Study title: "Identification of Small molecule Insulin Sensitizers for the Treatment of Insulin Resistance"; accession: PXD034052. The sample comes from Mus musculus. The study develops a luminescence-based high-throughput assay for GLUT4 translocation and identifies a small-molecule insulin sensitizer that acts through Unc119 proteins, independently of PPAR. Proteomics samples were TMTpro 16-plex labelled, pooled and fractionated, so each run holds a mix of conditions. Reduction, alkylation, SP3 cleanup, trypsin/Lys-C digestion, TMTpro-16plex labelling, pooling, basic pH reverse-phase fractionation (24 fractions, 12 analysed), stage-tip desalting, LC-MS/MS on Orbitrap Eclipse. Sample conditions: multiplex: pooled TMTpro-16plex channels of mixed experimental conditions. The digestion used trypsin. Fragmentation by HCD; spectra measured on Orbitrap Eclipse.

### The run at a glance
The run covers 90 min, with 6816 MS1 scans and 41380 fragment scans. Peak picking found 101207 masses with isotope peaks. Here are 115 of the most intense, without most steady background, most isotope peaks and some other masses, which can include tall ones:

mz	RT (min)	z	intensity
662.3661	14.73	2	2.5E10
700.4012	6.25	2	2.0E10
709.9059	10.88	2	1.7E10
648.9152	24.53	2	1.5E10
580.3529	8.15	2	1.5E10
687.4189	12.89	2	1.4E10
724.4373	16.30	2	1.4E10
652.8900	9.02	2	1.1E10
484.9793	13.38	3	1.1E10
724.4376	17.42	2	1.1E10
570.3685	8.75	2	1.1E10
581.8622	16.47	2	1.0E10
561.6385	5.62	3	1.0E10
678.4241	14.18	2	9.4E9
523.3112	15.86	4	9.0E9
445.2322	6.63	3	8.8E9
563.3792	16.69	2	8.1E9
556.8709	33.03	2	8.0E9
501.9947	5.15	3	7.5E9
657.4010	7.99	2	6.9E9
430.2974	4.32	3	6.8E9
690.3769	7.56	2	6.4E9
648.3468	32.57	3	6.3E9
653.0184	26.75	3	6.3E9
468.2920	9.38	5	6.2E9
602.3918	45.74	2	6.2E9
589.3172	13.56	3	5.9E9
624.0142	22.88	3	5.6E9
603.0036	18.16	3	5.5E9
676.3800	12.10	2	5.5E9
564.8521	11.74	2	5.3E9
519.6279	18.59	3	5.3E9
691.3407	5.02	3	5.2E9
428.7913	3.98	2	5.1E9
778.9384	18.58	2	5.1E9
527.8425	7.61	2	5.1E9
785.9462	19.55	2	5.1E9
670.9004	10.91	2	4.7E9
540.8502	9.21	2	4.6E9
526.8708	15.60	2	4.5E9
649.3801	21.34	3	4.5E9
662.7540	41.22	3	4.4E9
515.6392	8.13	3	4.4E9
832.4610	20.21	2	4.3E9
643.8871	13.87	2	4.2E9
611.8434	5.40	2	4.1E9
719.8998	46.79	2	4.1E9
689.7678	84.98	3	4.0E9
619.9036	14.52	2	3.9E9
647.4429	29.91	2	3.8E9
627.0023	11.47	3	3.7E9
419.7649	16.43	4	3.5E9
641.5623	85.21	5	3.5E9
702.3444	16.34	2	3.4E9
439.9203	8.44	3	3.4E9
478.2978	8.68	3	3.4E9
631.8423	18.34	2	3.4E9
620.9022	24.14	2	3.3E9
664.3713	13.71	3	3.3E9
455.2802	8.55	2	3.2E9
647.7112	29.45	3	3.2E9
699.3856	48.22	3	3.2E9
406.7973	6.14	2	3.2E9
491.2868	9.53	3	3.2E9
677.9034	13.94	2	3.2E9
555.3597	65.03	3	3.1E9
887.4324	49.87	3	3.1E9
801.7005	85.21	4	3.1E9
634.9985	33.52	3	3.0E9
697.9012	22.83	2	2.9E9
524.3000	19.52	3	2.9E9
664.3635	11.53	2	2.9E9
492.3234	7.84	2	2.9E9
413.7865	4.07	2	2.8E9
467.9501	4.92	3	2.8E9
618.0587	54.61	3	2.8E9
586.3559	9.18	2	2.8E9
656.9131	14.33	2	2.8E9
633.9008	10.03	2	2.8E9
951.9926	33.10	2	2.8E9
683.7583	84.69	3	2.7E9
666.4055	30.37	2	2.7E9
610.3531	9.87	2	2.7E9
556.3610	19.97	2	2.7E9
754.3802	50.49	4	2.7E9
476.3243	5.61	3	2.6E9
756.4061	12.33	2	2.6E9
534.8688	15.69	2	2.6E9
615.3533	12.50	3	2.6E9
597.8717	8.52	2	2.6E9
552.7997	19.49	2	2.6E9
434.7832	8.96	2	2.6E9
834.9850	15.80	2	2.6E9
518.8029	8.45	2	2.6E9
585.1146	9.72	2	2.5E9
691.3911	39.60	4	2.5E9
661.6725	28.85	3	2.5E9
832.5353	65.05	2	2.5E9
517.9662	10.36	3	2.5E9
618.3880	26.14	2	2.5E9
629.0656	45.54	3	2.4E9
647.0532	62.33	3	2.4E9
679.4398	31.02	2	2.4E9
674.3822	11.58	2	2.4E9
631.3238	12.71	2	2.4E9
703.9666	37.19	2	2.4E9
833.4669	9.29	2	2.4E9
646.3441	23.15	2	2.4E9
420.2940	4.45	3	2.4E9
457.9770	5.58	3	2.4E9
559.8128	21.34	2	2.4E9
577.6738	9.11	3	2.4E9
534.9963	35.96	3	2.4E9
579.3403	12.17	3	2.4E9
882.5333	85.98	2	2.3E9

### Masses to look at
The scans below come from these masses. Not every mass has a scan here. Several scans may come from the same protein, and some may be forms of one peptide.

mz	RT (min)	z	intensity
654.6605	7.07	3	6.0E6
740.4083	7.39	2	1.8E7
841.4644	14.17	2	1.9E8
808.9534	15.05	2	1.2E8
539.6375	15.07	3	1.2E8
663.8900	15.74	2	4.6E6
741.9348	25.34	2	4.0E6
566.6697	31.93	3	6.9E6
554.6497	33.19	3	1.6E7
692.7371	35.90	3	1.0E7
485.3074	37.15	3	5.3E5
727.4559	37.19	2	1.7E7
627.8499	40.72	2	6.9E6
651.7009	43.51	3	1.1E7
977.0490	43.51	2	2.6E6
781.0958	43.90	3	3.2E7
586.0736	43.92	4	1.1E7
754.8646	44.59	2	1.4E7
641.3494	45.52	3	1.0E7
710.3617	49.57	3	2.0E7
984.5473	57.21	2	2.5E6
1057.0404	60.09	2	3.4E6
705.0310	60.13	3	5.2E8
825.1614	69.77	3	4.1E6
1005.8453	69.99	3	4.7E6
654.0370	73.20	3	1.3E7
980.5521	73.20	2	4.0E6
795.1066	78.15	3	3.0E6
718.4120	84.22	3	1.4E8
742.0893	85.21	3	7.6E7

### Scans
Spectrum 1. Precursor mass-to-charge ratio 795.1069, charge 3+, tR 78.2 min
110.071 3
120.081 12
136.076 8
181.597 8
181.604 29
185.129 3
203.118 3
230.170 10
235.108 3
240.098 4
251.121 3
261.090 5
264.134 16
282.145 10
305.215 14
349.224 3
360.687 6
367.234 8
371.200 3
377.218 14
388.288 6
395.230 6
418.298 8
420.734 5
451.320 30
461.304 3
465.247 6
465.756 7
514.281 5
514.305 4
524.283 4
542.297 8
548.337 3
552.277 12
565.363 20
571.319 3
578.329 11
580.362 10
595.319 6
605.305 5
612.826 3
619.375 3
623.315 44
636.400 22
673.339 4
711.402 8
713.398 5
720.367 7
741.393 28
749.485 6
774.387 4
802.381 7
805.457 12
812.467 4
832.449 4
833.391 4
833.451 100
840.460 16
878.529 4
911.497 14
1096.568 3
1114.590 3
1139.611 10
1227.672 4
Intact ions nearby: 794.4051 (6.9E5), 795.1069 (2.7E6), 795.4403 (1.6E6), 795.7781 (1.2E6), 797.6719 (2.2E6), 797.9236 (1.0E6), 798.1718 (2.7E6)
Leading candidate: [+304.2071]-C[+57.0215]SAPLPPSIFMELANK[+304.2071]
Confidence: secure, 99%
Fragment annotation:
* 833.451 = b5
* 623.315 = b3
* 451.320 = y1
* 636.400 = y3
* 565.363 = y2
* 264.134 = internal PPS-H2O
* 305.215 = cleaved tag
* 120.081 = Imm-F
* 805.457 = a5
* 552.277 = b2
* 1139.611 = y7-NH3
* 282.145 = internal PPS
* 542.297 = internal PPSIF
* 720.367 = b4
* 749.485 = y4
* 595.319 = a3
* 395.230 = internal LPPS
* 465.247 = b1
* 261.090 = internal ME
* 605.305 = b3-H2O
* 878.529 = y5
* 673.339 = internal PPSIFM
* 524.283 = a2
* 1227.672 = b9
* 619.375 = y3-NH3
* 1114.590 = b8
* 185.129 = internal LA
* 548.337 = y2-NH3

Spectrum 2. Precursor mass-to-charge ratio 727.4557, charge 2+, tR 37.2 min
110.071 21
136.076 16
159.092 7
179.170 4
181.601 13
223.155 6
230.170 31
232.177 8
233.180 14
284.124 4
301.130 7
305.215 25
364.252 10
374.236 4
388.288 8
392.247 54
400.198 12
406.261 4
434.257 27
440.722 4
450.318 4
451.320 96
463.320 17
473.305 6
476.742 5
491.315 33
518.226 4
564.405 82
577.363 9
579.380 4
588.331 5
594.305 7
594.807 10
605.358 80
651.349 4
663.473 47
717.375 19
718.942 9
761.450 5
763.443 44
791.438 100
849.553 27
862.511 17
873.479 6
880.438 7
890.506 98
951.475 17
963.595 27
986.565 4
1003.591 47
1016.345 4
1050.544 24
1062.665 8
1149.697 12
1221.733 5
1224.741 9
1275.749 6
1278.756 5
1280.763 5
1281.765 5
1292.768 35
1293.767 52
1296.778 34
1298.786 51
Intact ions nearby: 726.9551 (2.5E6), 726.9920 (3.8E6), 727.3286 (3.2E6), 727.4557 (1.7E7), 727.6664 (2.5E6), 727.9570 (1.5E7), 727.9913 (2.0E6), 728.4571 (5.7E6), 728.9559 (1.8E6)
Leading candidate: [+304.2071]-SVNWVIK[+304.2071]
Confidence: secure, 98%
Fragment annotation:
* 791.438 = b4
* 890.506 = b5
* 451.320 = y1
* 564.405 = y2
* 605.358 = b3
* 392.247 = b1
* 1003.591 = b6
* 663.473 = y3
* 763.443 = a4
* 491.315 = b2
* 849.553 = y4
* 963.595 = y5
* 305.215 = cleaved tag
* 862.511 = a5
* 463.320 = a2
* 400.198 = internal VNW
* 364.252 = a1
* 718.942 = precursor-NH3++
* 577.363 = a3
* 1062.665 = y6
* 159.092 = Imm-W
* 301.130 = internal NW
* 473.305 = b2-H2O
* 873.479 = b5-NH3
* 588.331 = b3-NH3
* 986.565 = b6-NH3

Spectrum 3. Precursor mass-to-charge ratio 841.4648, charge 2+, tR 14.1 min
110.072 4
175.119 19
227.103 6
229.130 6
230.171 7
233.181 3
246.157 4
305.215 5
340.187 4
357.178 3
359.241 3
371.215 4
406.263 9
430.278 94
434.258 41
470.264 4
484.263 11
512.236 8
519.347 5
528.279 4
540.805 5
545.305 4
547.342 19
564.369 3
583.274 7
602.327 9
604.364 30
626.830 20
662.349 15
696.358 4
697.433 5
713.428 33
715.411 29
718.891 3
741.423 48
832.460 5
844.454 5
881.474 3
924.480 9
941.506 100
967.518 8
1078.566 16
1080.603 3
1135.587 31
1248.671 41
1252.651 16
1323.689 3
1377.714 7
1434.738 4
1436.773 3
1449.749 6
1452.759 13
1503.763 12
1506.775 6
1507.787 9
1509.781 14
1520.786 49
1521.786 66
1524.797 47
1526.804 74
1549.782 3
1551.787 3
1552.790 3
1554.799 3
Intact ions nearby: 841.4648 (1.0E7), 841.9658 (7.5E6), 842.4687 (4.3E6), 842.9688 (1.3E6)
Leading candidate: [+304.2071]-ELGHPEIGDAIAR
Confidence: secure, 99%
Fragment annotation:
* 941.506 = y9
* 430.278 = y4
* 741.423 = b4
* 434.258 = b1
* 1248.671 = y12
* 713.428 = a4
* 1135.587 = y11
* 604.364 = b3
* 715.411 = y7
* 626.830 = b9++
* 175.119 = y1
* 547.342 = b2
* 1078.566 = y10
* 1252.651 = b9
* 662.349 = b10++
* 484.263 = b6++
* 924.480 = y9-NH3
* 406.263 = a1
* 602.327 = y6
* 967.518 = b6
* 512.236 = internal PEIGD
* 583.274 = internal PEIGDA
* 229.130 = y2-NH3
* 227.103 = internal PE
* 844.454 = y8
* 832.460 = precursor-H2O++
* 519.347 = a2
* 540.805 = b7++
* 305.215 = cleaved tag
* 545.305 = y5
* 246.157 = y2
* 110.072 = Imm-H
* 340.187 = internal PEI
* 528.279 = y5-NH3
* 1436.773 = b11
* 1080.603 = b7
* 718.891 = b11++
* 357.178 = internal IGDA
* 359.241 = y3
* 1323.689 = b10

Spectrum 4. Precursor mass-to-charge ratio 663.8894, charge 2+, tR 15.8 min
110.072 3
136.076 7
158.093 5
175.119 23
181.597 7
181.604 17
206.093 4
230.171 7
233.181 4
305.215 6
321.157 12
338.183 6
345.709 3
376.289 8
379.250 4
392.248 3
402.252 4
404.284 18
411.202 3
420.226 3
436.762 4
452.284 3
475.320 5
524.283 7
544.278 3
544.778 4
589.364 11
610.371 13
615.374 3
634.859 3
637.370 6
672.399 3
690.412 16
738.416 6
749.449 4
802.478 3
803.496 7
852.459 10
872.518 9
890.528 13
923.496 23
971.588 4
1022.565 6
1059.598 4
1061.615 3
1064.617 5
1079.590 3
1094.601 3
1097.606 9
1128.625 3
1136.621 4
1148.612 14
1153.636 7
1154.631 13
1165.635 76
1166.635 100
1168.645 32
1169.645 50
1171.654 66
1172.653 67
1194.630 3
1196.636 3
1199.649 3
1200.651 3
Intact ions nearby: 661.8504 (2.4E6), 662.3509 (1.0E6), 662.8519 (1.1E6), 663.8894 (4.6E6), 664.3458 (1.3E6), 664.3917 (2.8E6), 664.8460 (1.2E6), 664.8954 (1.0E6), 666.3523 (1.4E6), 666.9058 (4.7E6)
Leading candidate: [+304.2071]-VANTLSVYR
Confidence: secure, 99%
Fragment annotation:
* 923.496 = y8
* 175.119 = y1
* 404.284 = b1
* 690.412 = b4
* 890.528 = b6
* 321.157 = y2-NH3
* 589.364 = b3
* 852.459 = y7
* 872.518 = b6-H2O
* 376.289 = a1
* 136.076 = Imm-Y
* 524.283 = y4
* 803.496 = b5
* 738.416 = y6
* 305.215 = cleaved tag
* 637.370 = y5
* 338.183 = y2
* 158.093 = y1-NH3
* 475.320 = b2
* 971.588 = b7-H2O
* 672.399 = b4-H2O
* 420.226 = y3-NH3

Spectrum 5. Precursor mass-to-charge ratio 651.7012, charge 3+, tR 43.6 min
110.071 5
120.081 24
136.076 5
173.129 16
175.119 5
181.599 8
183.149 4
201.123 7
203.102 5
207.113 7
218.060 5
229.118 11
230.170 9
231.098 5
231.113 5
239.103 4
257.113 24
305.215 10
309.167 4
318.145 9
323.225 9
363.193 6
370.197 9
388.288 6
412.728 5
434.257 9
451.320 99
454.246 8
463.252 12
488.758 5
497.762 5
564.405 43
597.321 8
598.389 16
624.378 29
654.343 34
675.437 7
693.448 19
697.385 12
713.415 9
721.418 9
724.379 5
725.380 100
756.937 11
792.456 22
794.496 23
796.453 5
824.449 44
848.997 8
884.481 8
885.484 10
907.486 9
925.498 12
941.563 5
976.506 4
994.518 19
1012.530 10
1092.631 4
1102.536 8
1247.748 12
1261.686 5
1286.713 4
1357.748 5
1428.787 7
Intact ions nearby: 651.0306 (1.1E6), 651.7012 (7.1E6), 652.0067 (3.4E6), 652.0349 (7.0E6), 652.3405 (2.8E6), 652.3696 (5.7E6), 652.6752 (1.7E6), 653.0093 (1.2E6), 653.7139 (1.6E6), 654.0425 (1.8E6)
Leading candidate: [+304.2071]-EYGAVTSFTELK[+304.2071]
Confidence: secure, 99%
Fragment annotation:
* 725.380 = b4
* 451.320 = y1
* 824.449 = b5
* 564.405 = y2
* 654.343 = b3
* 120.081 = Imm-F
* 794.496 = y4
* 994.518 = b7-H2O
* 693.448 = y3
* 173.129 = internal VT-CO
* 925.498 = b6
* 697.385 = a4
* 305.215 = cleaved tag
* 1012.530 = b7
* 434.257 = b1
* 907.486 = b6-H2O
* 597.321 = b2
* 201.123 = internal VT
* 675.437 = y3-H2O
* 796.453 = a5
* 231.098 = internal TE
* 203.102 = internal TE-CO
* 941.563 = y5
* 136.076 = Imm-Y

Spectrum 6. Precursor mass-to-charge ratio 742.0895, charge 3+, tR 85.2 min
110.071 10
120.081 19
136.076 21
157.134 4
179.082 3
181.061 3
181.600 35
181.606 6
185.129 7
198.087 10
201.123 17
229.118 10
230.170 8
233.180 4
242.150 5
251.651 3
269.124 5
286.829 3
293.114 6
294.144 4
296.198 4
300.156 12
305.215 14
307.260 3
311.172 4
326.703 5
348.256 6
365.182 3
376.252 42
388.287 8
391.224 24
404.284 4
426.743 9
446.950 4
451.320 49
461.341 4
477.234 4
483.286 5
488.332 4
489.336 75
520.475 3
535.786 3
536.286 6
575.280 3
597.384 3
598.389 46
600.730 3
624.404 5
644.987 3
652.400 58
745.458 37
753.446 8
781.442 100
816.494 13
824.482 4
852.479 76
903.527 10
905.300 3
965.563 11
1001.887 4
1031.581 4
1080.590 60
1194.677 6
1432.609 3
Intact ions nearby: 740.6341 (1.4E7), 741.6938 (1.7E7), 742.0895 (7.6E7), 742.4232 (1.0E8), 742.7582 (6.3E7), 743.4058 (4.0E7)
Leading candidate: [+304.2071]-ALYEALDLQSAFFK[+304.2071]
Confidence: secure, 99%
Fragment annotation:
* 781.442 = b4
* 852.479 = b5
* 489.336 = b2
* 1080.590 = b7
* 652.400 = b3
* 451.320 = y1
* 598.389 = y2
* 376.252 = b1
* 745.458 = y3
* 136.076 = Imm-Y
* 120.081 = Imm-F
* 201.123 = internal LD-CO
* 305.215 = cleaved tag
* 816.494 = y4
* 300.156 = internal ALD
* 965.563 = b6
* 903.527 = y5
* 229.118 = internal LD
* 753.446 = a4
* 185.129 = internal AL
* 293.114 = internal YE
* 348.256 = a1
* 624.404 = a3
* 242.150 = internal LQ
* 824.482 = a5
* 461.341 = a2
* 157.134 = internal AL-CO
* 477.234 = internal LYEA
* 1031.581 = y6

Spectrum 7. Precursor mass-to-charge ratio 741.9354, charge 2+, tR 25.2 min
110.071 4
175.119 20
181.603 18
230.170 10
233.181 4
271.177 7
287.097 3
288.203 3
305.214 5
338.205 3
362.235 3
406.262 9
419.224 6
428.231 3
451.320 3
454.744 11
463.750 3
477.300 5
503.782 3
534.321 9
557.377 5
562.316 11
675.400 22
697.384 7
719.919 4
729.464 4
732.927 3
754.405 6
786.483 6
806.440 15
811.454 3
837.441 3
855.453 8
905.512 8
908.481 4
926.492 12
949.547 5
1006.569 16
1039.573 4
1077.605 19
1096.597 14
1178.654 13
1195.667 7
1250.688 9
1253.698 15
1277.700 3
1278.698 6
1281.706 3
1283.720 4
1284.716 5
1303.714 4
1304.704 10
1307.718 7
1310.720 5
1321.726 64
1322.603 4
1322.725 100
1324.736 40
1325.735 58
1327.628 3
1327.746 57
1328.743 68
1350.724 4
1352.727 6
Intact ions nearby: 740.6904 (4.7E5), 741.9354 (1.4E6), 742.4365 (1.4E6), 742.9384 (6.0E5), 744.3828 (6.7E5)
Leading candidate: [+304.2071]-TAGYGTALGVIR
Confidence: secure, 99%
Fragment annotation:
* 175.119 = y1
* 1077.605 = y11
* 1006.569 = y10
* 1096.597 = b9
* 926.492 = b7
* 534.321 = b3
* 406.262 = b1
* 855.453 = b6
* 271.177 = y2-NH3
* 697.384 = b4
* 1195.667 = b10
* 786.483 = y8
* 754.405 = b5
* 557.377 = y5
* 477.300 = b2
* 305.214 = cleaved tag
* 949.547 = y9
* 1039.573 = b8
* 729.464 = y7
* 908.481 = b7-H2O
* 732.927 = precursor-H2O++
* 837.441 = b6-H2O
* 288.203 = y2
* 503.782 = y10++

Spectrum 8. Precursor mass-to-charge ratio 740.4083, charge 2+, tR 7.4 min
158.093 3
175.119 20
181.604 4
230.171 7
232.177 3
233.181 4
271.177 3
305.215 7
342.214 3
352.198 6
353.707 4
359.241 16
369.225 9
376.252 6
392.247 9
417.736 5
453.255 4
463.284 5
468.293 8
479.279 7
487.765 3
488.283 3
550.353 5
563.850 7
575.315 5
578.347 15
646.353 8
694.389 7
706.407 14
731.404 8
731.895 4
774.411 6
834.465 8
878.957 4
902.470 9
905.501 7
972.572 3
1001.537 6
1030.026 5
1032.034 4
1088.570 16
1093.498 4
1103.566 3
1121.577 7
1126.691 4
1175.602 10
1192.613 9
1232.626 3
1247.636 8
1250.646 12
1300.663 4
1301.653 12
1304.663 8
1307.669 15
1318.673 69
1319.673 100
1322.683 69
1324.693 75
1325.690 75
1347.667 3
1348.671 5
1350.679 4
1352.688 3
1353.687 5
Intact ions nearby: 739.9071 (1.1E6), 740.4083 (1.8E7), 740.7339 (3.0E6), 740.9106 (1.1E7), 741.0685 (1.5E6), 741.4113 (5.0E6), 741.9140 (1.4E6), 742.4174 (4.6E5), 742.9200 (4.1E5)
Leading candidate: [+304.2071]-SSVQQASEAIR
Confidence: secure, 99%
Fragment annotation:
* 175.119 = y1
* 359.241 = y3
* 1088.570 = y10
* 578.347 = b3
* 706.407 = b4
* 392.247 = b1
* 902.470 = y8
* 1192.613 = b9
* 731.404 = precursor-H2O++
* 834.465 = b5
* 646.353 = y6
* 479.279 = b2
* 905.501 = b6
* 305.215 = cleaved tag
* 1121.577 = b8
* 1001.537 = y9
* 774.411 = y7
* 550.353 = a3
* 575.315 = y5
* 731.895 = precursor-NH3++
* 271.177 = y2-NH3
* 158.093 = y1-NH3
* 488.283 = y4
* 1103.566 = b8-H2O
* 342.214 = y3-NH3

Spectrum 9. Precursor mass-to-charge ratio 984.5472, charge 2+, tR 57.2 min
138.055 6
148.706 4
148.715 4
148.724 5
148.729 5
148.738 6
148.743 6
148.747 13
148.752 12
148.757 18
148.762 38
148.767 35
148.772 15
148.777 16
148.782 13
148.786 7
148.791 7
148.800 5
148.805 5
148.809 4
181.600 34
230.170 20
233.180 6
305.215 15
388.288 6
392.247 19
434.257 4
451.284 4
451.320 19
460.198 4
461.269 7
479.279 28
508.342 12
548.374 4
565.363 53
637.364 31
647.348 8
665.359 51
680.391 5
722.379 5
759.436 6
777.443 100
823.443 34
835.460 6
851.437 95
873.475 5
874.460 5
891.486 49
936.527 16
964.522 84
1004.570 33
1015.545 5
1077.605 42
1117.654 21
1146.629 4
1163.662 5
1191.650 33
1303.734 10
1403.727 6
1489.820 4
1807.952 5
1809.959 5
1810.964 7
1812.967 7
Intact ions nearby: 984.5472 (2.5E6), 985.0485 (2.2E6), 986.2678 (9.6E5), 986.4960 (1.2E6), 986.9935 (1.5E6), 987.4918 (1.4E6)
Leading candidate: [+304.2071]-SSWWIINPDGGK[+304.2071]
Confidence: secure, 99%
Fragment annotation:
* 777.443 = y5
* 851.437 = b4
* 964.522 = b5
* 565.363 = y3
* 665.359 = b3
* 891.486 = y6
* 1077.605 = b6
* 823.443 = a4
* 1191.650 = b7
* 1004.570 = y7
* 637.364 = a3
* 479.279 = b2
* 1117.654 = y8
* 451.320 = y1
* 392.247 = b1
* 936.527 = a5
* 305.215 = cleaved tag
* 508.342 = y2
* 1303.734 = y9
* 647.348 = b3-H2O
* 461.269 = b2-H2O
* 759.436 = y5-H2O
* 1403.727 = b9
* 873.475 = y6-H2O
* 874.460 = y6-NH3
* 680.391 = y4
* 451.284 = a2
* 460.198 = internal SWW
* 1489.820 = y10

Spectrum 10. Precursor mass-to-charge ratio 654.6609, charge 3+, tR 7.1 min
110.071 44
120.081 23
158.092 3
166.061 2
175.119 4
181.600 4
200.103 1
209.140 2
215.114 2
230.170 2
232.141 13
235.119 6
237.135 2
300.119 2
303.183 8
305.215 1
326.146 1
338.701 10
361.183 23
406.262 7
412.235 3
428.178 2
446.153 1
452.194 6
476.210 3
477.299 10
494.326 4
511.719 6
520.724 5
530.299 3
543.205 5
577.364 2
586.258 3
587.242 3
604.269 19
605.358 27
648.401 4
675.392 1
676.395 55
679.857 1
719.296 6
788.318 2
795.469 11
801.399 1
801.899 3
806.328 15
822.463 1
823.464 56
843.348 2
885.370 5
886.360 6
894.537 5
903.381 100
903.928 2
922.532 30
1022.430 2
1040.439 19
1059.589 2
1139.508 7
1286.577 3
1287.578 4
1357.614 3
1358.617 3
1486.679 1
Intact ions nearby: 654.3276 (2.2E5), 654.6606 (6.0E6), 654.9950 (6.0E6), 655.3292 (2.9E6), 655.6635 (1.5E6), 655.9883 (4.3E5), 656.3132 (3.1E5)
Leading candidate: [+304.2071]-TAQAFVHPSDQDEGR
Confidence: secure, 99%
Fragment annotation:
* 903.381 = y8
* 823.464 = b5
* 676.395 = b4
* 110.071 = Imm-H
* 922.532 = b6
* 605.358 = b3
* 120.081 = Imm-F
* 361.183 = y3
* 604.269 = y5
* 1040.439 = y9
* 806.328 = y7
* 232.141 = y2
* 795.469 = a5
* 477.299 = b2
* 1139.508 = y10
* 406.262 = b1
* 719.296 = y6
* 886.360 = y8-NH3
* 452.194 = y8++
* 511.719 = y9-H2O++
* 235.119 = internal HP
* 894.537 = a6
* 885.370 = y8-H2O
* 543.205 = internal PSDQD
* 520.724 = y9++
* 175.119 = y1
* 1287.578 = y11 isotope
* 648.401 = a4
* 1286.577 = y11
* 1358.617 = y12 isotope
* 158.092 = y1-NH3
* 530.299 = b7++
* 801.899 = b12++ isotope
* 586.258 = y5-H2O
* 1357.614 = y12
* 476.210 = y4
* 587.242 = y5-NH3
* 577.364 = a3
* 209.140 = internal VH-CO
* 788.318 = y7-H2O
* 237.135 = internal VH
* 1022.430 = y9-H2O
* 428.178 = internal PSDQ
* 300.119 = internal PSD
* 1059.589 = b7
* 215.114 = y2-NH3
* 801.399 = b12++
* 200.103 = internal AQ
* 305.215 = cleaved tag
* 679.857 = b10++
* 446.153 = internal SDQD

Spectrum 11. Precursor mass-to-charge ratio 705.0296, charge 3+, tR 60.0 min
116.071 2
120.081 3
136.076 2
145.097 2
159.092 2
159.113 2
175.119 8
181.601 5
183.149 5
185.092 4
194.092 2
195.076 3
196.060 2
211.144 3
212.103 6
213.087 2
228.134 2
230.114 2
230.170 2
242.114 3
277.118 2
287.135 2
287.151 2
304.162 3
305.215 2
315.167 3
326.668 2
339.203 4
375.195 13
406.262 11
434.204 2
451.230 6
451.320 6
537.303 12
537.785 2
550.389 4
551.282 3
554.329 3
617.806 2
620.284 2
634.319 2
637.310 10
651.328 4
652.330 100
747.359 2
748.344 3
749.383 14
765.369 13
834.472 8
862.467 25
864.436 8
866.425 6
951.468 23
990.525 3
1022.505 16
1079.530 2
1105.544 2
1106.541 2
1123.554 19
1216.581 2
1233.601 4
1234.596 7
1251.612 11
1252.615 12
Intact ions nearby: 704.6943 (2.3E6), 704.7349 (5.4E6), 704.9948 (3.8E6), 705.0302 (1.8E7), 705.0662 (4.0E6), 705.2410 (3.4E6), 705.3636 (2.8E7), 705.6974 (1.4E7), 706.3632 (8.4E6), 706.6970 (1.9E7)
Leading candidate: [+304.2071]-TMDPLQTASVQWFER
Confidence: secure, 99%
Fragment annotation:
* 652.330 = b3
* 862.467 = b5
* 951.468 = y7
* 1123.554 = y9
* 1022.505 = y8
* 749.383 = b4
* 765.369 = y5
* 537.303 = b2
* 1252.615 = y10 isotope
* 406.262 = b1
* 1251.612 = y10
* 637.310 = y4
* 175.119 = y1
* 834.472 = a5
* 864.436 = y6
* 1234.596 = y10-NH3
* 451.230 = y3
* 212.103 = internal QT-H2O
* 183.149 = internal PL-CO
* 185.092 = internal DP-CO
* 339.203 = internal PLQ
* 1233.601 = y10-H2O
* 748.344 = y5-NH3
* 990.525 = b6
* 304.162 = y2
* 315.167 = internal SVQ
* 120.081 = Imm-F
* 211.144 = internal PL
* 159.092 = Imm-W
* 305.215 = cleaved tag
* 634.319 = b3-H2O
* 620.284 = y4-NH3
* 287.135 = y2-NH3
* 228.134 = internal VQ
* 1106.541 = y9-H2O isotope
* 1105.544 = y9-H2O
* 434.204 = y3-NH3
* 747.359 = y5-H2O
* 213.087 = internal DP
* 230.114 = internal QT
* 277.118 = internal FE

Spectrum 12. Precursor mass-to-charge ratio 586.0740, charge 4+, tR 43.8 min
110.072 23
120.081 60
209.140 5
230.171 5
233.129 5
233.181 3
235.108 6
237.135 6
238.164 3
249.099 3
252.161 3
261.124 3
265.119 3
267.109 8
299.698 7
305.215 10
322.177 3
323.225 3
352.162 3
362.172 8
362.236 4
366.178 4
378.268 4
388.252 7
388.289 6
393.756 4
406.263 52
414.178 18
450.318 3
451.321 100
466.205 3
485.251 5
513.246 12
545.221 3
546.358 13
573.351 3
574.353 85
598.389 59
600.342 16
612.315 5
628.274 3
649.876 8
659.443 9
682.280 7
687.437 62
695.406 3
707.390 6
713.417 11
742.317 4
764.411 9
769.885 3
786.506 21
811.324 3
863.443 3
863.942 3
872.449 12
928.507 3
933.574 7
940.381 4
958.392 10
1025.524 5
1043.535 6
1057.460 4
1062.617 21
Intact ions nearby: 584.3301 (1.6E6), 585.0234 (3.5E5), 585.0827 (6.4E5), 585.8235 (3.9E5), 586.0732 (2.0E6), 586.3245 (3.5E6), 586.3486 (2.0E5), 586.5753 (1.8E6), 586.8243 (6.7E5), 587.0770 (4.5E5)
Leading candidate: [+304.2071]-TPALVFEHVN[+0.9840]NTDFK[+304.2071]
Confidence: secure, 98%
Fragment annotation:
* 451.321 = y1
* 574.353 = b3
* 687.437 = b4
* 120.081 = Imm-F
* 598.389 = y2
* 406.263 = b1
* 110.072 = Imm-H
* 786.506 = b5
* 1062.617 = b7
* 414.178 = internal FEH
* 600.342 = b8++
* 546.358 = a3
* 872.449 = b13++
* 513.246 = internal VFEH
* 713.417 = y3
* 305.215 = cleaved tag
* 659.443 = a4
* 764.411 = b11++
* 267.109 = internal EH
* 649.876 = b9++
* 299.698 = y2++
* 933.574 = b6
* 237.135 = internal HV
* 707.390 = b10++
* 1043.535 = y6
* 209.140 = internal HV-CO
* 1025.524 = y6-H2O
* 366.178 = internal EHV
* 378.268 = a1
* 249.099 = internal EH-H2O
* 863.942 = b13-NH3++
* 352.162 = internal HVN[+0.9840]
* 769.885 = y10-NH3++
* 695.406 = y3-H2O
* 466.205 = internal HVN[+0.9840]N
* 928.507 = y5
* 863.443 = b13-H2O++

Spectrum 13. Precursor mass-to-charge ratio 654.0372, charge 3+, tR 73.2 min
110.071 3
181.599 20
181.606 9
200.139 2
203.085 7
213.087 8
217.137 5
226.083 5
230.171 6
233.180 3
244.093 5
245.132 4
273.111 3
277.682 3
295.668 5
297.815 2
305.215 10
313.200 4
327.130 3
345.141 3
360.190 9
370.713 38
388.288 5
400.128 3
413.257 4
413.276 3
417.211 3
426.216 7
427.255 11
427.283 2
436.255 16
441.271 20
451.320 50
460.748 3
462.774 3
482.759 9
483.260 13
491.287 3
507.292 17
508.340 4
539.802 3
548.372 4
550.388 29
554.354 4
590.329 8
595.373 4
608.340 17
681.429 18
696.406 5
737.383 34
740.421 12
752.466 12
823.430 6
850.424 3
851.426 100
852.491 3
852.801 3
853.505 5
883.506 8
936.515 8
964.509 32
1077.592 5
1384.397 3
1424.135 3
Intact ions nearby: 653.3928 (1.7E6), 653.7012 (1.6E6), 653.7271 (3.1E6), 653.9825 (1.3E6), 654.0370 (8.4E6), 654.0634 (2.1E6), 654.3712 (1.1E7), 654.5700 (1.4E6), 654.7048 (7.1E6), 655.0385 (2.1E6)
Leading candidate: [+304.2071]-MATENIIMAMVK[+304.2071]
Confidence: secure, 99%
Fragment annotation:
* 851.426 = b5
* 451.320 = y1
* 737.383 = b4
* 964.509 = b6
* 550.388 = y2
* 681.429 = y3
* 608.340 = b3
* 507.292 = b2
* 436.255 = b1
* 752.466 = y4
* 305.215 = cleaved tag
* 590.329 = b3-H2O
* 883.506 = y5
* 936.515 = a6
* 203.085 = internal MA
* 823.430 = a5
* 226.083 = internal EN-H2O
* 1077.592 = b7
* 244.093 = internal EN
* 217.137 = internal IM-CO
* 245.132 = internal IM
* 345.141 = internal TEN
* 327.130 = internal TEN-H2O

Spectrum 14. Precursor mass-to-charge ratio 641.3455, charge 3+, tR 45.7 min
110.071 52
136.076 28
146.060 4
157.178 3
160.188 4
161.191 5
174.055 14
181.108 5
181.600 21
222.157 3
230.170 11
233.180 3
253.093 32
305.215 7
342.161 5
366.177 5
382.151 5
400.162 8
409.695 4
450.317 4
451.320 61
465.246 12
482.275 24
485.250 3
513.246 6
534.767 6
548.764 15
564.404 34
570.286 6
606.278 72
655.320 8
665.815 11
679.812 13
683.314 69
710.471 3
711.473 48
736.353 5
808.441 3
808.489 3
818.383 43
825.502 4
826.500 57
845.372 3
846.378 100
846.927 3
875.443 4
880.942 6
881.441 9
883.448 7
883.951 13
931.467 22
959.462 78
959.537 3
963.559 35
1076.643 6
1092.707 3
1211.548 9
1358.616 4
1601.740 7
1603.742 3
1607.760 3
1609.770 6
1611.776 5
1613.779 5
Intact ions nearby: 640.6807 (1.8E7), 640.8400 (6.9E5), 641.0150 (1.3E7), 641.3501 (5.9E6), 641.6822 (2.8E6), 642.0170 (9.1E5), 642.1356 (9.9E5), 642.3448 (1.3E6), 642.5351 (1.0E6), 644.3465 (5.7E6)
Leading candidate: [+304.2071]-C[+57.0215]W[+31.9898]YIHDFLK[+304.2071]
Confidence: probable, 90%
Fragment annotation:
* 846.378 = b3
* 959.462 = b4
* 606.278 = b6++
* 683.314 = b2
* 451.320 = y1
* 826.500 = y4
* 110.071 = Imm-H
* 711.473 = y3
* 818.383 = a3
* 963.559 = y5
* 564.404 = y2
* 253.093 = internal HD
* 136.076 = Imm-Y
* 931.467 = a4
* 548.764 = b5++
* 679.812 = b7++
* 465.246 = b1
* 1211.548 = b6
* 655.320 = a2
* 400.162 = internal HDF
* 305.215 = cleaved tag
* 513.246 = internal IHDF
* 1076.643 = y6
* 366.177 = internal IHD
* 736.353 = b8++
* 1358.616 = b7
* 808.489 = y4-H2O

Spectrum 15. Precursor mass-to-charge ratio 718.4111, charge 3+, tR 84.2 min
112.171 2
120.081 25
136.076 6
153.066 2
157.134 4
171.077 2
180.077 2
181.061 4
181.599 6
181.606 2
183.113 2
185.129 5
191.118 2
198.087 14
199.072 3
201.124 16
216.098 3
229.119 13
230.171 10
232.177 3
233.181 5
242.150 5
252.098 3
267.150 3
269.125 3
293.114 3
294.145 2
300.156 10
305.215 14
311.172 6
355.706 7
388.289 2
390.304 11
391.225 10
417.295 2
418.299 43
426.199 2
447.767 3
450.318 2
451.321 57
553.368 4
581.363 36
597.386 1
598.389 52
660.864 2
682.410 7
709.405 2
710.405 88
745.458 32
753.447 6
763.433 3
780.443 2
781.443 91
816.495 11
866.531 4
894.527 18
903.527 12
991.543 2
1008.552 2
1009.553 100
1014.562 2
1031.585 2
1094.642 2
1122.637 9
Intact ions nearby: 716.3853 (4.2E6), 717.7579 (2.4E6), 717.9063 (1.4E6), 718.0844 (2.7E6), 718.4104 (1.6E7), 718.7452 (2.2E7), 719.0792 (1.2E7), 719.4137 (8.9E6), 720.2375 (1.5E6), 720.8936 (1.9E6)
Against scan 6, the neutral mass is about 71.04 Da lighter. Shared peaks include that scan's y1, y2, y3, y4, y5 and y6. Shifted by that mass: that scan's b2 to 418.299 (b1 here), b3 to 581.363 (b2 here), b4 to 710.405 (b3 here), b5 to 781.443 (b4 here), b6 to 894.527 (b5 here).
Leading candidate: [+304.2071]-LYEALDLQSAFFK[+304.2071]
Confidence: secure, 99%
Fragment annotation:
* 1009.553 = b6
* 781.443 = b4
* 710.405 = b3
* 451.321 = y1
* 598.389 = y2
* 418.299 = b1
* 581.363 = b2
* 745.458 = y3
* 120.081 = Imm-F
* 894.527 = b5
* 201.124 = internal LD-CO
* 198.087 = internal QS-H2O
* 305.215 = cleaved tag
* 229.119 = internal LD
* 903.527 = y5
* 816.495 = y4
* 390.304 = a1
* 300.156 = internal ALD
* 1122.637 = b7
* 682.410 = a3
* 136.076 = Imm-Y
* 753.447 = a4
* 185.129 = internal AL
* 242.150 = internal LQ
* 157.134 = internal AL-CO
* 553.368 = a2
* 866.531 = a5
* 763.433 = b4-H2O
* 216.098 = internal QS
* 293.114 = internal YE
* 991.543 = b6-H2O
* 1094.642 = a7
* 1031.585 = y6
* 1014.562 = y6-NH3

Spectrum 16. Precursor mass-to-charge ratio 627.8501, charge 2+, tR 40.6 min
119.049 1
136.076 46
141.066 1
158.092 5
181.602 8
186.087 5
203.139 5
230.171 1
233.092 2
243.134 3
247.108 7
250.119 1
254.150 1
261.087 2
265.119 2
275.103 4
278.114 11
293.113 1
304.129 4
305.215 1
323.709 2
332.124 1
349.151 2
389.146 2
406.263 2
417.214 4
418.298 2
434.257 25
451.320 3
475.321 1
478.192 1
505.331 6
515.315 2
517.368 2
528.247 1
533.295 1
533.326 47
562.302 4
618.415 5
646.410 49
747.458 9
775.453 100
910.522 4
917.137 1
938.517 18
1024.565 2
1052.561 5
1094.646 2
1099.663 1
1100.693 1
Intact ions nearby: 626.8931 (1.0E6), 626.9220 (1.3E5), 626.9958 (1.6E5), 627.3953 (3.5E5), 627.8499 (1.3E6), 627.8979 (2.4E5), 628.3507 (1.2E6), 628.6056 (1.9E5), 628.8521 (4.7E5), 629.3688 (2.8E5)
Leading candidate: [+304.2071]-EVLEYNAL
Confidence: secure, 99%
Fragment annotation:
* 775.453 = b4
* 646.410 = b3
* 533.326 = b2
* 136.076 = Imm-Y
* 434.257 = b1
* 938.517 = b5
* 278.114 = internal YN
* 747.458 = a4
* 505.331 = a2
* 1052.561 = b6
* 618.415 = a3
* 186.087 = internal NA
* 158.092 = internal NA-CO
* 203.139 = y2
* 275.103 = internal EY-H2O
* 910.522 = a5
* 243.134 = internal LE
* 406.263 = a1
* 1024.565 = a6
* 265.119 = internal EY-CO
* 349.151 = internal YNA
* 515.315 = b2-H2O
* 305.215 = cleaved tag
* 250.119 = internal YN-CO
* 293.113 = internal EY
* 478.192 = internal EYNA

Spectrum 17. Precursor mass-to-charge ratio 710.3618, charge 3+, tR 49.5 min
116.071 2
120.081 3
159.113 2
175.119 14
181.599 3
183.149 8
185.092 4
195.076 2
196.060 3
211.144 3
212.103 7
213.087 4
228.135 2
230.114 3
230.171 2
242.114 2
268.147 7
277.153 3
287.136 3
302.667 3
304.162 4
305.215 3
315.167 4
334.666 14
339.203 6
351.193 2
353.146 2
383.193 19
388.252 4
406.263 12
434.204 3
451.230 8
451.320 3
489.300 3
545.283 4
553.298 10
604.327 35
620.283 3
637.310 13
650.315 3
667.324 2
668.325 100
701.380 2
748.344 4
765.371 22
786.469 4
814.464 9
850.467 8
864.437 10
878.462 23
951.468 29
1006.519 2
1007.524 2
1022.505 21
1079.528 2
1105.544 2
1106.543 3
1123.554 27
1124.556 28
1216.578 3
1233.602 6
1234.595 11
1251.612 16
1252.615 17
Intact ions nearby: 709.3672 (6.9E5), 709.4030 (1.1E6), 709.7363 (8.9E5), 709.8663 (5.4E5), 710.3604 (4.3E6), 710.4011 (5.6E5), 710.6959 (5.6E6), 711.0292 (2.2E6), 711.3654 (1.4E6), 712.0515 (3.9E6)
Relative to scan 11, this peptide measures about 16.00 Da heavier. Shared peaks include that scan's y2, y3, y4, y6, y7, y8, y9 and y10. Shifted by that mass: scan 11's b2 to 553.298, b3 to 668.325, b4 to 765.371, b5 to 878.462, b6 to 1006.519.
Leading candidate: [+304.2071]-TM[+15.9949]DPLQTASVQWFER
Confidence: secure, 99%
Fragment annotation:
* 668.325 = b3
* 604.327 = b3-CH4SO
* 951.468 = y7
* 1124.556 = y9 isotope
* 1123.554 = y9
* 878.462 = b5
* 765.371 = b4
* 1022.505 = y8
* 1252.615 = y10 isotope
* 1251.612 = y10
* 175.119 = y1
* 637.310 = y4
* 406.263 = b1
* 1234.595 = y10-NH3
* 864.437 = y6
* 553.298 = b2
* 814.464 = b5-CH4SO
* 451.230 = y3
* 183.149 = internal PL-CO
* 850.467 = a5
* 212.103 = internal QT-H2O
* 339.203 = internal PLQ
* 1233.602 = y10-H2O
* 213.087 = internal DP
* 185.092 = internal DP-CO
* 748.344 = y5-NH3
* 315.167 = internal SVQ
* 304.162 = y2
* 434.204 = y3-NH3
* 620.283 = y4-NH3
* 120.081 = Imm-F
* 305.215 = cleaved tag
* 211.144 = internal PL
* 1106.543 = y9-H2O isotope
* 287.136 = y2-NH3
* 489.300 = b2-CH4SO
* 230.114 = internal QT
* 650.315 = b3-H2O
* 1007.524 = b6 isotope
* 701.380 = b4-CH4SO
* 1006.519 = b6
* 228.135 = internal VQ
* 1105.544 = y9-H2O

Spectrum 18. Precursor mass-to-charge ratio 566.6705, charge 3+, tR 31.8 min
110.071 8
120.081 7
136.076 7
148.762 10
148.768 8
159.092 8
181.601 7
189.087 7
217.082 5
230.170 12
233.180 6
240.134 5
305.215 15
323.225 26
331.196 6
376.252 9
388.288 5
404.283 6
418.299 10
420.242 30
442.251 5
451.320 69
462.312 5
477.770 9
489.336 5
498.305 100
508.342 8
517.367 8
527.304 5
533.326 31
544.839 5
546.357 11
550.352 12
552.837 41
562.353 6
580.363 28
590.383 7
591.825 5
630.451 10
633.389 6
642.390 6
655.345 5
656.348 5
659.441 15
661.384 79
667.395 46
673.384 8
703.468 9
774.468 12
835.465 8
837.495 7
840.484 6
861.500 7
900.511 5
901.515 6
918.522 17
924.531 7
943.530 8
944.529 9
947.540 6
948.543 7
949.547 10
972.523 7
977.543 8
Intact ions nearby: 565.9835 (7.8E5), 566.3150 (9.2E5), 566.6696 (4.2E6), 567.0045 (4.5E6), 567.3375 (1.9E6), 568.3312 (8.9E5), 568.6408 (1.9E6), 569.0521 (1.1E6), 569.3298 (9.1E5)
Leading candidate: [+304.2071]-DLQISGLSEK[+304.2071]
Confidence: secure, 99%
Fragment annotation:
* 661.384 = b3
* 451.320 = y1
* 667.395 = y3
* 533.326 = b2
* 420.242 = b1
* 580.363 = y2
* 918.522 = b6
* 305.215 = cleaved tag
* 774.468 = b4
* 861.500 = b5
* 837.495 = y5
* 924.531 = y6
* 633.389 = a3
* 562.353 = y2-H2O
* 900.511 = b6-H2O

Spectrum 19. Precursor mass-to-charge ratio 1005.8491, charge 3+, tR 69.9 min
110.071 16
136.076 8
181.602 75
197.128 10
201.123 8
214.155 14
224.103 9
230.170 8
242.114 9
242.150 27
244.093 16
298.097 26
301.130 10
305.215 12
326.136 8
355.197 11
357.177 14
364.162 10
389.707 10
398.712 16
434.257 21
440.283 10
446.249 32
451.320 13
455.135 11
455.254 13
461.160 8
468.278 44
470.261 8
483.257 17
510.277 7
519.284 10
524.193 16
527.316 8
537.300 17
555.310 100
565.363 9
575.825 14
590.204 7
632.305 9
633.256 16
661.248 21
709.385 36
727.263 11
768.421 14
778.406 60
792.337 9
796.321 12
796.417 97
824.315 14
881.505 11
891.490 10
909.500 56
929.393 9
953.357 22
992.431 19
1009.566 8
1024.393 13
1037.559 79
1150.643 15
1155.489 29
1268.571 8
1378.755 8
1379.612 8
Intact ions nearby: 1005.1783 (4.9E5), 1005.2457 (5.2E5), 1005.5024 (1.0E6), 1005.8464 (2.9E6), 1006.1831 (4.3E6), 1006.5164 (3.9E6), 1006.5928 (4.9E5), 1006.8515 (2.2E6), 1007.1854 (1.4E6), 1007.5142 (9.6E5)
Leading candidate: [+304.2071]-YSPGSLQILDQLQLPEHC[+57.0215]HYEAL
Confidence: secure, 99%
Fragment annotation:
* 555.310 = b2
* 796.417 = b5
* 1037.559 = b7
* 778.406 = b5-H2O
* 909.500 = b6
* 468.278 = b1
* 709.385 = b4
* 1155.489 = y9
* 242.150 = internal LQ
* 298.097 = internal HC[+57.0215]
* 661.248 = internal PEHC[+57.0215]H
* 537.300 = b2-H2O
* 483.257 = internal PGSLQ
* 524.193 = internal PEHC[+57.0215]
* 244.093 = internal DQ
* 110.071 = Imm-H
* 1150.643 = b8
* 357.177 = internal LDQ
* 824.315 = internal PEHC[+57.0215]HY
* 768.421 = a5
* 214.155 = internal LQ-CO
* 305.215 = cleaved tag
* 355.197 = internal PGSL
* 881.505 = a6
* 301.130 = internal HY
* 891.490 = b6-H2O
* 440.283 = a1
* 364.162 = internal PEH
* 242.114 = internal SPG
* 224.103 = internal SPG-H2O
* 929.393 = y7
* 792.337 = y6
* 632.305 = y5
* 136.076 = Imm-Y
* 470.261 = internal QILD
* 1009.566 = a7
* 1268.571 = y10
* 1379.612 = y11-NH3
* 201.123 = internal SL
* 461.160 = internal C[+57.0215]HY
* 527.316 = a2
* 1378.755 = b10
* 590.204 = internal C[+57.0215]HYE

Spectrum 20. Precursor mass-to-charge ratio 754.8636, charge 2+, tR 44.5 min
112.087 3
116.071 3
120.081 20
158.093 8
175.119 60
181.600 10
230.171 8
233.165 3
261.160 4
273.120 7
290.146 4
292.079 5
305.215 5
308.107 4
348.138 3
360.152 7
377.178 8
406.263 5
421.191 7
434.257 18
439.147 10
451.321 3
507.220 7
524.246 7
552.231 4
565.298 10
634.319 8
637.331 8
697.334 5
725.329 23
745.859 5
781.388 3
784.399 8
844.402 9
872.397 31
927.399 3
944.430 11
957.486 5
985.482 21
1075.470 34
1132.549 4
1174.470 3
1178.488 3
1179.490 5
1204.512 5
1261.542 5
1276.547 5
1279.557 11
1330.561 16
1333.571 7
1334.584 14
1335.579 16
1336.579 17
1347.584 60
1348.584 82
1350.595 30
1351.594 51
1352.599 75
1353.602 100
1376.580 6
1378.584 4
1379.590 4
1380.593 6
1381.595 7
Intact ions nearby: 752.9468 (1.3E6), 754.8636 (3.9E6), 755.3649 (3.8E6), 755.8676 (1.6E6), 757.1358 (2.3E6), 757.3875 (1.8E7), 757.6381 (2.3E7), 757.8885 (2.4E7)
Leading candidate: [+304.2071]-EMC[+57.0215]FLFSDR
Confidence: secure, 99%
Fragment annotation:
* 175.119 = y1
* 1075.470 = y8
* 872.397 = b4
* 725.329 = b3
* 985.482 = b5
* 120.081 = Imm-F
* 434.257 = b1
* 944.430 = y7
* 439.147 = internal MC[+57.0215]F
* 565.298 = b2
* 844.402 = a4
* 377.178 = y3
* 784.399 = y6
* 158.093 = y1-NH3
* 637.331 = y5
* 524.246 = y4
* 421.191 = internal C[+57.0215]FL
* 273.120 = y2-NH3
* 507.220 = y4-NH3
* 360.152 = y3-NH3
* 406.263 = a1
* 305.215 = cleaved tag
* 957.486 = a5
* 745.859 = precursor-H2O++
* 697.334 = a3
* 1132.549 = b6
* 290.146 = y2
* 552.231 = internal MC[+57.0215]FL
* 927.399 = y7-NH3
* 112.087 = Imm-R-NH3

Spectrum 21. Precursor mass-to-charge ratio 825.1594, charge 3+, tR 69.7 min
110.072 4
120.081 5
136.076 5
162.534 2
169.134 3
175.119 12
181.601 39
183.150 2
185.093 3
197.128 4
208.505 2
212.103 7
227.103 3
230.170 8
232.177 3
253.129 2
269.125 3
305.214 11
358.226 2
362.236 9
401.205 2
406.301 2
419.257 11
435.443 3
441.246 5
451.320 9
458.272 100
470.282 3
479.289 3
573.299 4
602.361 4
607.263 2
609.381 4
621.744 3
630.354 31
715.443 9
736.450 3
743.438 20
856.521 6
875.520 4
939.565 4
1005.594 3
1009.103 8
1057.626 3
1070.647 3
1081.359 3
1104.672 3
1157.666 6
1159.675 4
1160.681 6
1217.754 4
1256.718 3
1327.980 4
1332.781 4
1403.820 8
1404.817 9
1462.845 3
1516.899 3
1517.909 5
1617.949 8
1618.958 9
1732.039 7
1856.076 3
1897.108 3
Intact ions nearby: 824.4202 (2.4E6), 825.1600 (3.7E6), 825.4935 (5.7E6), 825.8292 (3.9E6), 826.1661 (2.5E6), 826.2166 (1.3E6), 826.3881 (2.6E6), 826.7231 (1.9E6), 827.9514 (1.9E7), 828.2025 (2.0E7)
Leading candidate: [+304.2071]-GGPNIITLADIVK[+304.2071]DPVSR
Confidence: secure, 99%
Fragment annotation:
* 458.272 = y4
* 630.354 = b4
* 743.438 = b5
* 175.119 = y1
* 305.214 = cleaved tag
* 419.257 = b2
* 715.443 = a5
* 1404.817 = y10 isotope
* 362.236 = b1
* 1618.958 = y12 isotope
* 1403.820 = y10
* 1617.949 = y12
* 212.103 = internal PN
* 856.521 = b6
* 1517.909 = y11 isotope
* 441.246 = y4-NH3
* 602.361 = a4
* 1332.781 = y9
* 1217.754 = y8
* 939.565 = b7-H2O
* 573.299 = y5
* 197.128 = internal PV
* 609.381 = y8++
* 1256.718 = b10
* 1104.672 = y7
* 1070.647 = b8
* 1516.899 = y11
* 169.134 = internal PV-CO
* 269.125 = internal GPN
* 1005.594 = y6
* 401.205 = internal TLAD

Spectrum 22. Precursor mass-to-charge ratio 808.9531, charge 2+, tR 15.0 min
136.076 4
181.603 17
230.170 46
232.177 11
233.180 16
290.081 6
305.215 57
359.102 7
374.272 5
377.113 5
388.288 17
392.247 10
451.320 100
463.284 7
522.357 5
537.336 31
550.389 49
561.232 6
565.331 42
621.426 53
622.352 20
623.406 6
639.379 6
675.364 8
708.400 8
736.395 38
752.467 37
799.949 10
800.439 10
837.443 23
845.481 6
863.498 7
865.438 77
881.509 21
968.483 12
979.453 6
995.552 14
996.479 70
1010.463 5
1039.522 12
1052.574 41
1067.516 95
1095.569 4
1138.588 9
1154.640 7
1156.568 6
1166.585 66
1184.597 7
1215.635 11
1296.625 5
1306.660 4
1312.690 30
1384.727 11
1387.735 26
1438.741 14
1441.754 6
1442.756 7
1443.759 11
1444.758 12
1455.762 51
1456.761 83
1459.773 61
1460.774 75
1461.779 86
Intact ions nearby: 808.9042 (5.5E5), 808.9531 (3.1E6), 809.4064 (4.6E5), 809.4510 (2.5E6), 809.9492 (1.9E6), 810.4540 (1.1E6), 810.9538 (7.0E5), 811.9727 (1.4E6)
Leading candidate: [+304.2071]-PYGNEMAVK[+304.2071]
Confidence: secure, 99%
Fragment annotation:
* 451.320 = y1
* 1067.516 = b7
* 865.438 = b5
* 996.479 = b6
* 1166.585 = b8
* 305.215 = cleaved tag
* 621.426 = y3
* 550.389 = y2
* 565.331 = b2
* 1052.574 = y7
* 736.395 = b4
* 752.467 = y4
* 537.336 = a2
* 837.443 = a5
* 881.509 = y5
* 622.352 = b3
* 995.552 = y6
* 968.483 = a6
* 1039.522 = a7
* 1215.635 = y8
* 800.439 = precursor-NH3++
* 799.949 = precursor-H2O++
* 1138.588 = a8
* 708.400 = a4
* 863.498 = y5-H2O
* 979.453 = b6-NH3
* 374.272 = a1
* 136.076 = Imm-Y

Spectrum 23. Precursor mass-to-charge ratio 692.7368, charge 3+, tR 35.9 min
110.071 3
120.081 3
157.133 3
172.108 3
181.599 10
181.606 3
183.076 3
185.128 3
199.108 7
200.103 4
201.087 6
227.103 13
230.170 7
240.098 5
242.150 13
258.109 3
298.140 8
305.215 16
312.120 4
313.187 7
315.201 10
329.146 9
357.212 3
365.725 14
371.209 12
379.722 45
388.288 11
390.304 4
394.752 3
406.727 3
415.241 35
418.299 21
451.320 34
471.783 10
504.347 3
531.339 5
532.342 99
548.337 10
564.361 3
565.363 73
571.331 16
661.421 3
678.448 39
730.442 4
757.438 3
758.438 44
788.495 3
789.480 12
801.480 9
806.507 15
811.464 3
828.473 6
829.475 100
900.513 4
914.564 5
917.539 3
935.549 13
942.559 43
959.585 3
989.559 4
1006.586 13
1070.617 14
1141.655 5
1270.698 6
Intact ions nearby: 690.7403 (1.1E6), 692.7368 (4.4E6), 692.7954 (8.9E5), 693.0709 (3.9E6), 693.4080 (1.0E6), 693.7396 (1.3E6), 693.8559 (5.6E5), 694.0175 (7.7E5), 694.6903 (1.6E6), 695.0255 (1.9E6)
Leading candidate: [+304.2071]-LNPEALQAEQLNK[+304.2071]
Confidence: secure, 99%
Fragment annotation:
* 829.475 = b5
* 532.342 = b2
* 565.363 = y2
* 758.438 = b4
* 942.559 = b6
* 678.448 = y3
* 451.320 = y1
* 418.299 = b1
* 305.215 = cleaved tag
* 806.507 = y4
* 1070.617 = b7
* 242.150 = internal LQ
* 1006.586 = y6
* 227.103 = internal PE
* 935.549 = y5
* 789.480 = y4-NH3
* 548.337 = y2-NH3
* 329.146 = internal QAE
* 801.480 = a5
* 298.140 = internal PEA
* 199.108 = internal PE-CO
* 313.187 = internal ALQ
* 1270.698 = b9
* 201.087 = internal EA
* 240.098 = internal EQ-H2O
* 914.564 = a6
* 1141.655 = b8
* 989.559 = y6-NH3
* 200.103 = internal QA
* 730.442 = a4
* 390.304 = a1
* 157.133 = internal AL-CO
* 185.128 = internal AL
* 504.347 = a2
* 258.109 = internal EQ
* 788.495 = y4-H2O
* 661.421 = y3-NH3
* 172.108 = internal QA-CO
* 917.539 = y5-H2O
* 811.464 = b5-H2O
* 183.076 = internal EA-H2O

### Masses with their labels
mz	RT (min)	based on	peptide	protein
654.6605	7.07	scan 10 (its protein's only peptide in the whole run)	[+304.2071]-TAQAFVHPSDQDEGR	Thumpd3 (rests on one peptide)
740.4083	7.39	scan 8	[+304.2071]-SSVQQASEAIR	Mri1
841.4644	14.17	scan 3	[+304.2071]-ELGHPEIGDAIAR	Fdps
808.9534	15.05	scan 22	[+304.2071]-PYGNEMAVK[+304.2071]	Adsl
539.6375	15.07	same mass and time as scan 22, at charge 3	[+304.2071]-PYGNEMAVK[+304.2071]	Adsl
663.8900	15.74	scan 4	[+304.2071]-VANTLSVYR	Pigk
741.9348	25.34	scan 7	[+304.2071]-TAGYGTALGVIR	Mri1
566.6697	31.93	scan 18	[+304.2071]-DLQISGLSEK[+304.2071]	Trps1
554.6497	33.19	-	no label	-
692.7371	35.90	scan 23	[+304.2071]-LNPEALQAEQLNK[+304.2071]	Trps1
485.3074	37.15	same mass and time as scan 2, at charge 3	[+304.2071]-SVNWVIK[+304.2071]	Tgfbr3
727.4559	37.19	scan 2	[+304.2071]-SVNWVIK[+304.2071]	Tgfbr3
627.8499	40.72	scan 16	[+304.2071]-EVLEYNAL	Fdps
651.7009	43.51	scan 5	[+304.2071]-EYGAVTSFTELK[+304.2071]	Tgfbr3
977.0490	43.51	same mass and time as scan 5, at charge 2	[+304.2071]-EYGAVTSFTELK[+304.2071]	Tgfbr3
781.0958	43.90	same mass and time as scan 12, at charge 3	[+304.2071]-TPALVFEHVN[+0.9840]NTDFK[+304.2071]	Csnk2a1
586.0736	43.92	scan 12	[+304.2071]-TPALVFEHVN[+0.9840]NTDFK[+304.2071]	Csnk2a1
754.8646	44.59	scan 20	[+304.2071]-EMC[+57.0215]FLFSDR	Adsl
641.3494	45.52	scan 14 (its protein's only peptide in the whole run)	[+304.2071]-C[+57.0215]W[+31.9898]YIHDFLK[+304.2071]	Ufc1 (rests on one peptide)
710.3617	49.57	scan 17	[+304.2071]-TM[+15.9949]DPLQTASVQWFER	Adsl
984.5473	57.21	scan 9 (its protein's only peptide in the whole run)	[+304.2071]-SSWWIINPDGGK[+304.2071]	Foxo3 (rests on one peptide)
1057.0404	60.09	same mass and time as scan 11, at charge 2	[+304.2071]-TMDPLQTASVQWFER	Adsl
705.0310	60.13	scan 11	[+304.2071]-TMDPLQTASVQWFER	Adsl
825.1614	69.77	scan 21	[+304.2071]-GGPNIITLADIVK[+304.2071]DPVSR	Csnk2a1
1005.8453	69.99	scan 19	[+304.2071]-YSPGSLQILDQLQLPEHC[+57.0215]HYEAL	Mri1
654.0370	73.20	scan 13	[+304.2071]-MATENIIMAMVK[+304.2071]	Adsl
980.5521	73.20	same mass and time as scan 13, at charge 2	[+304.2071]-MATENIIMAMVK[+304.2071]	Adsl
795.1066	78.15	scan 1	[+304.2071]-C[+57.0215]SAPLPPSIFMELANK[+304.2071]	Fdps
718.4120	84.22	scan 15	[+304.2071]-LYEALDLQSAFFK[+304.2071]	Fdps
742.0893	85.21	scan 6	[+304.2071]-ALYEALDLQSAFFK[+304.2071]	Fdps

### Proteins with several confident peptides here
- Scans 1, 3, 6, 15 and 16: 5 peptides of Farnesyl pyrophosphate synthase (Fdps, Q920E5). These scans cover residues 32-44, 47-54, 303-316 and 332-347 of its 353 residues.
- Scans 2 and 5: 2 peptides of Transforming growth factor beta receptor type 3 (Tgfbr3, O88393). These scans cover residues 169-180 and 280-286 of its 850 residues.
- Scans 7, 8 and 19: 3 peptides of Methylthioribose-1-phosphate isomerase (Mri1, Q9CQT1). These scans cover residues 8-41 and 175-186 of its 369 residues.
- Scans 11, 13, 17, 20 and 22: 4 peptides of Adenylosuccinate lyase (Adsl, P54822). These scans cover residues 25-33, 315-329, 380-391 and 471-479 of its 484 residues.
- Scans 12 and 21: 2 peptides of Casein kinase II subunit alpha (Csnk2a1, Q60737). These scans cover residues 90-122 of its 391 residues.
- Scans 18 and 23: 2 peptides of Zinc finger transcription factor Trps1 (Trps1, Q925H1). These scans cover residues 74-83 and 953-965 of its 1281 residues.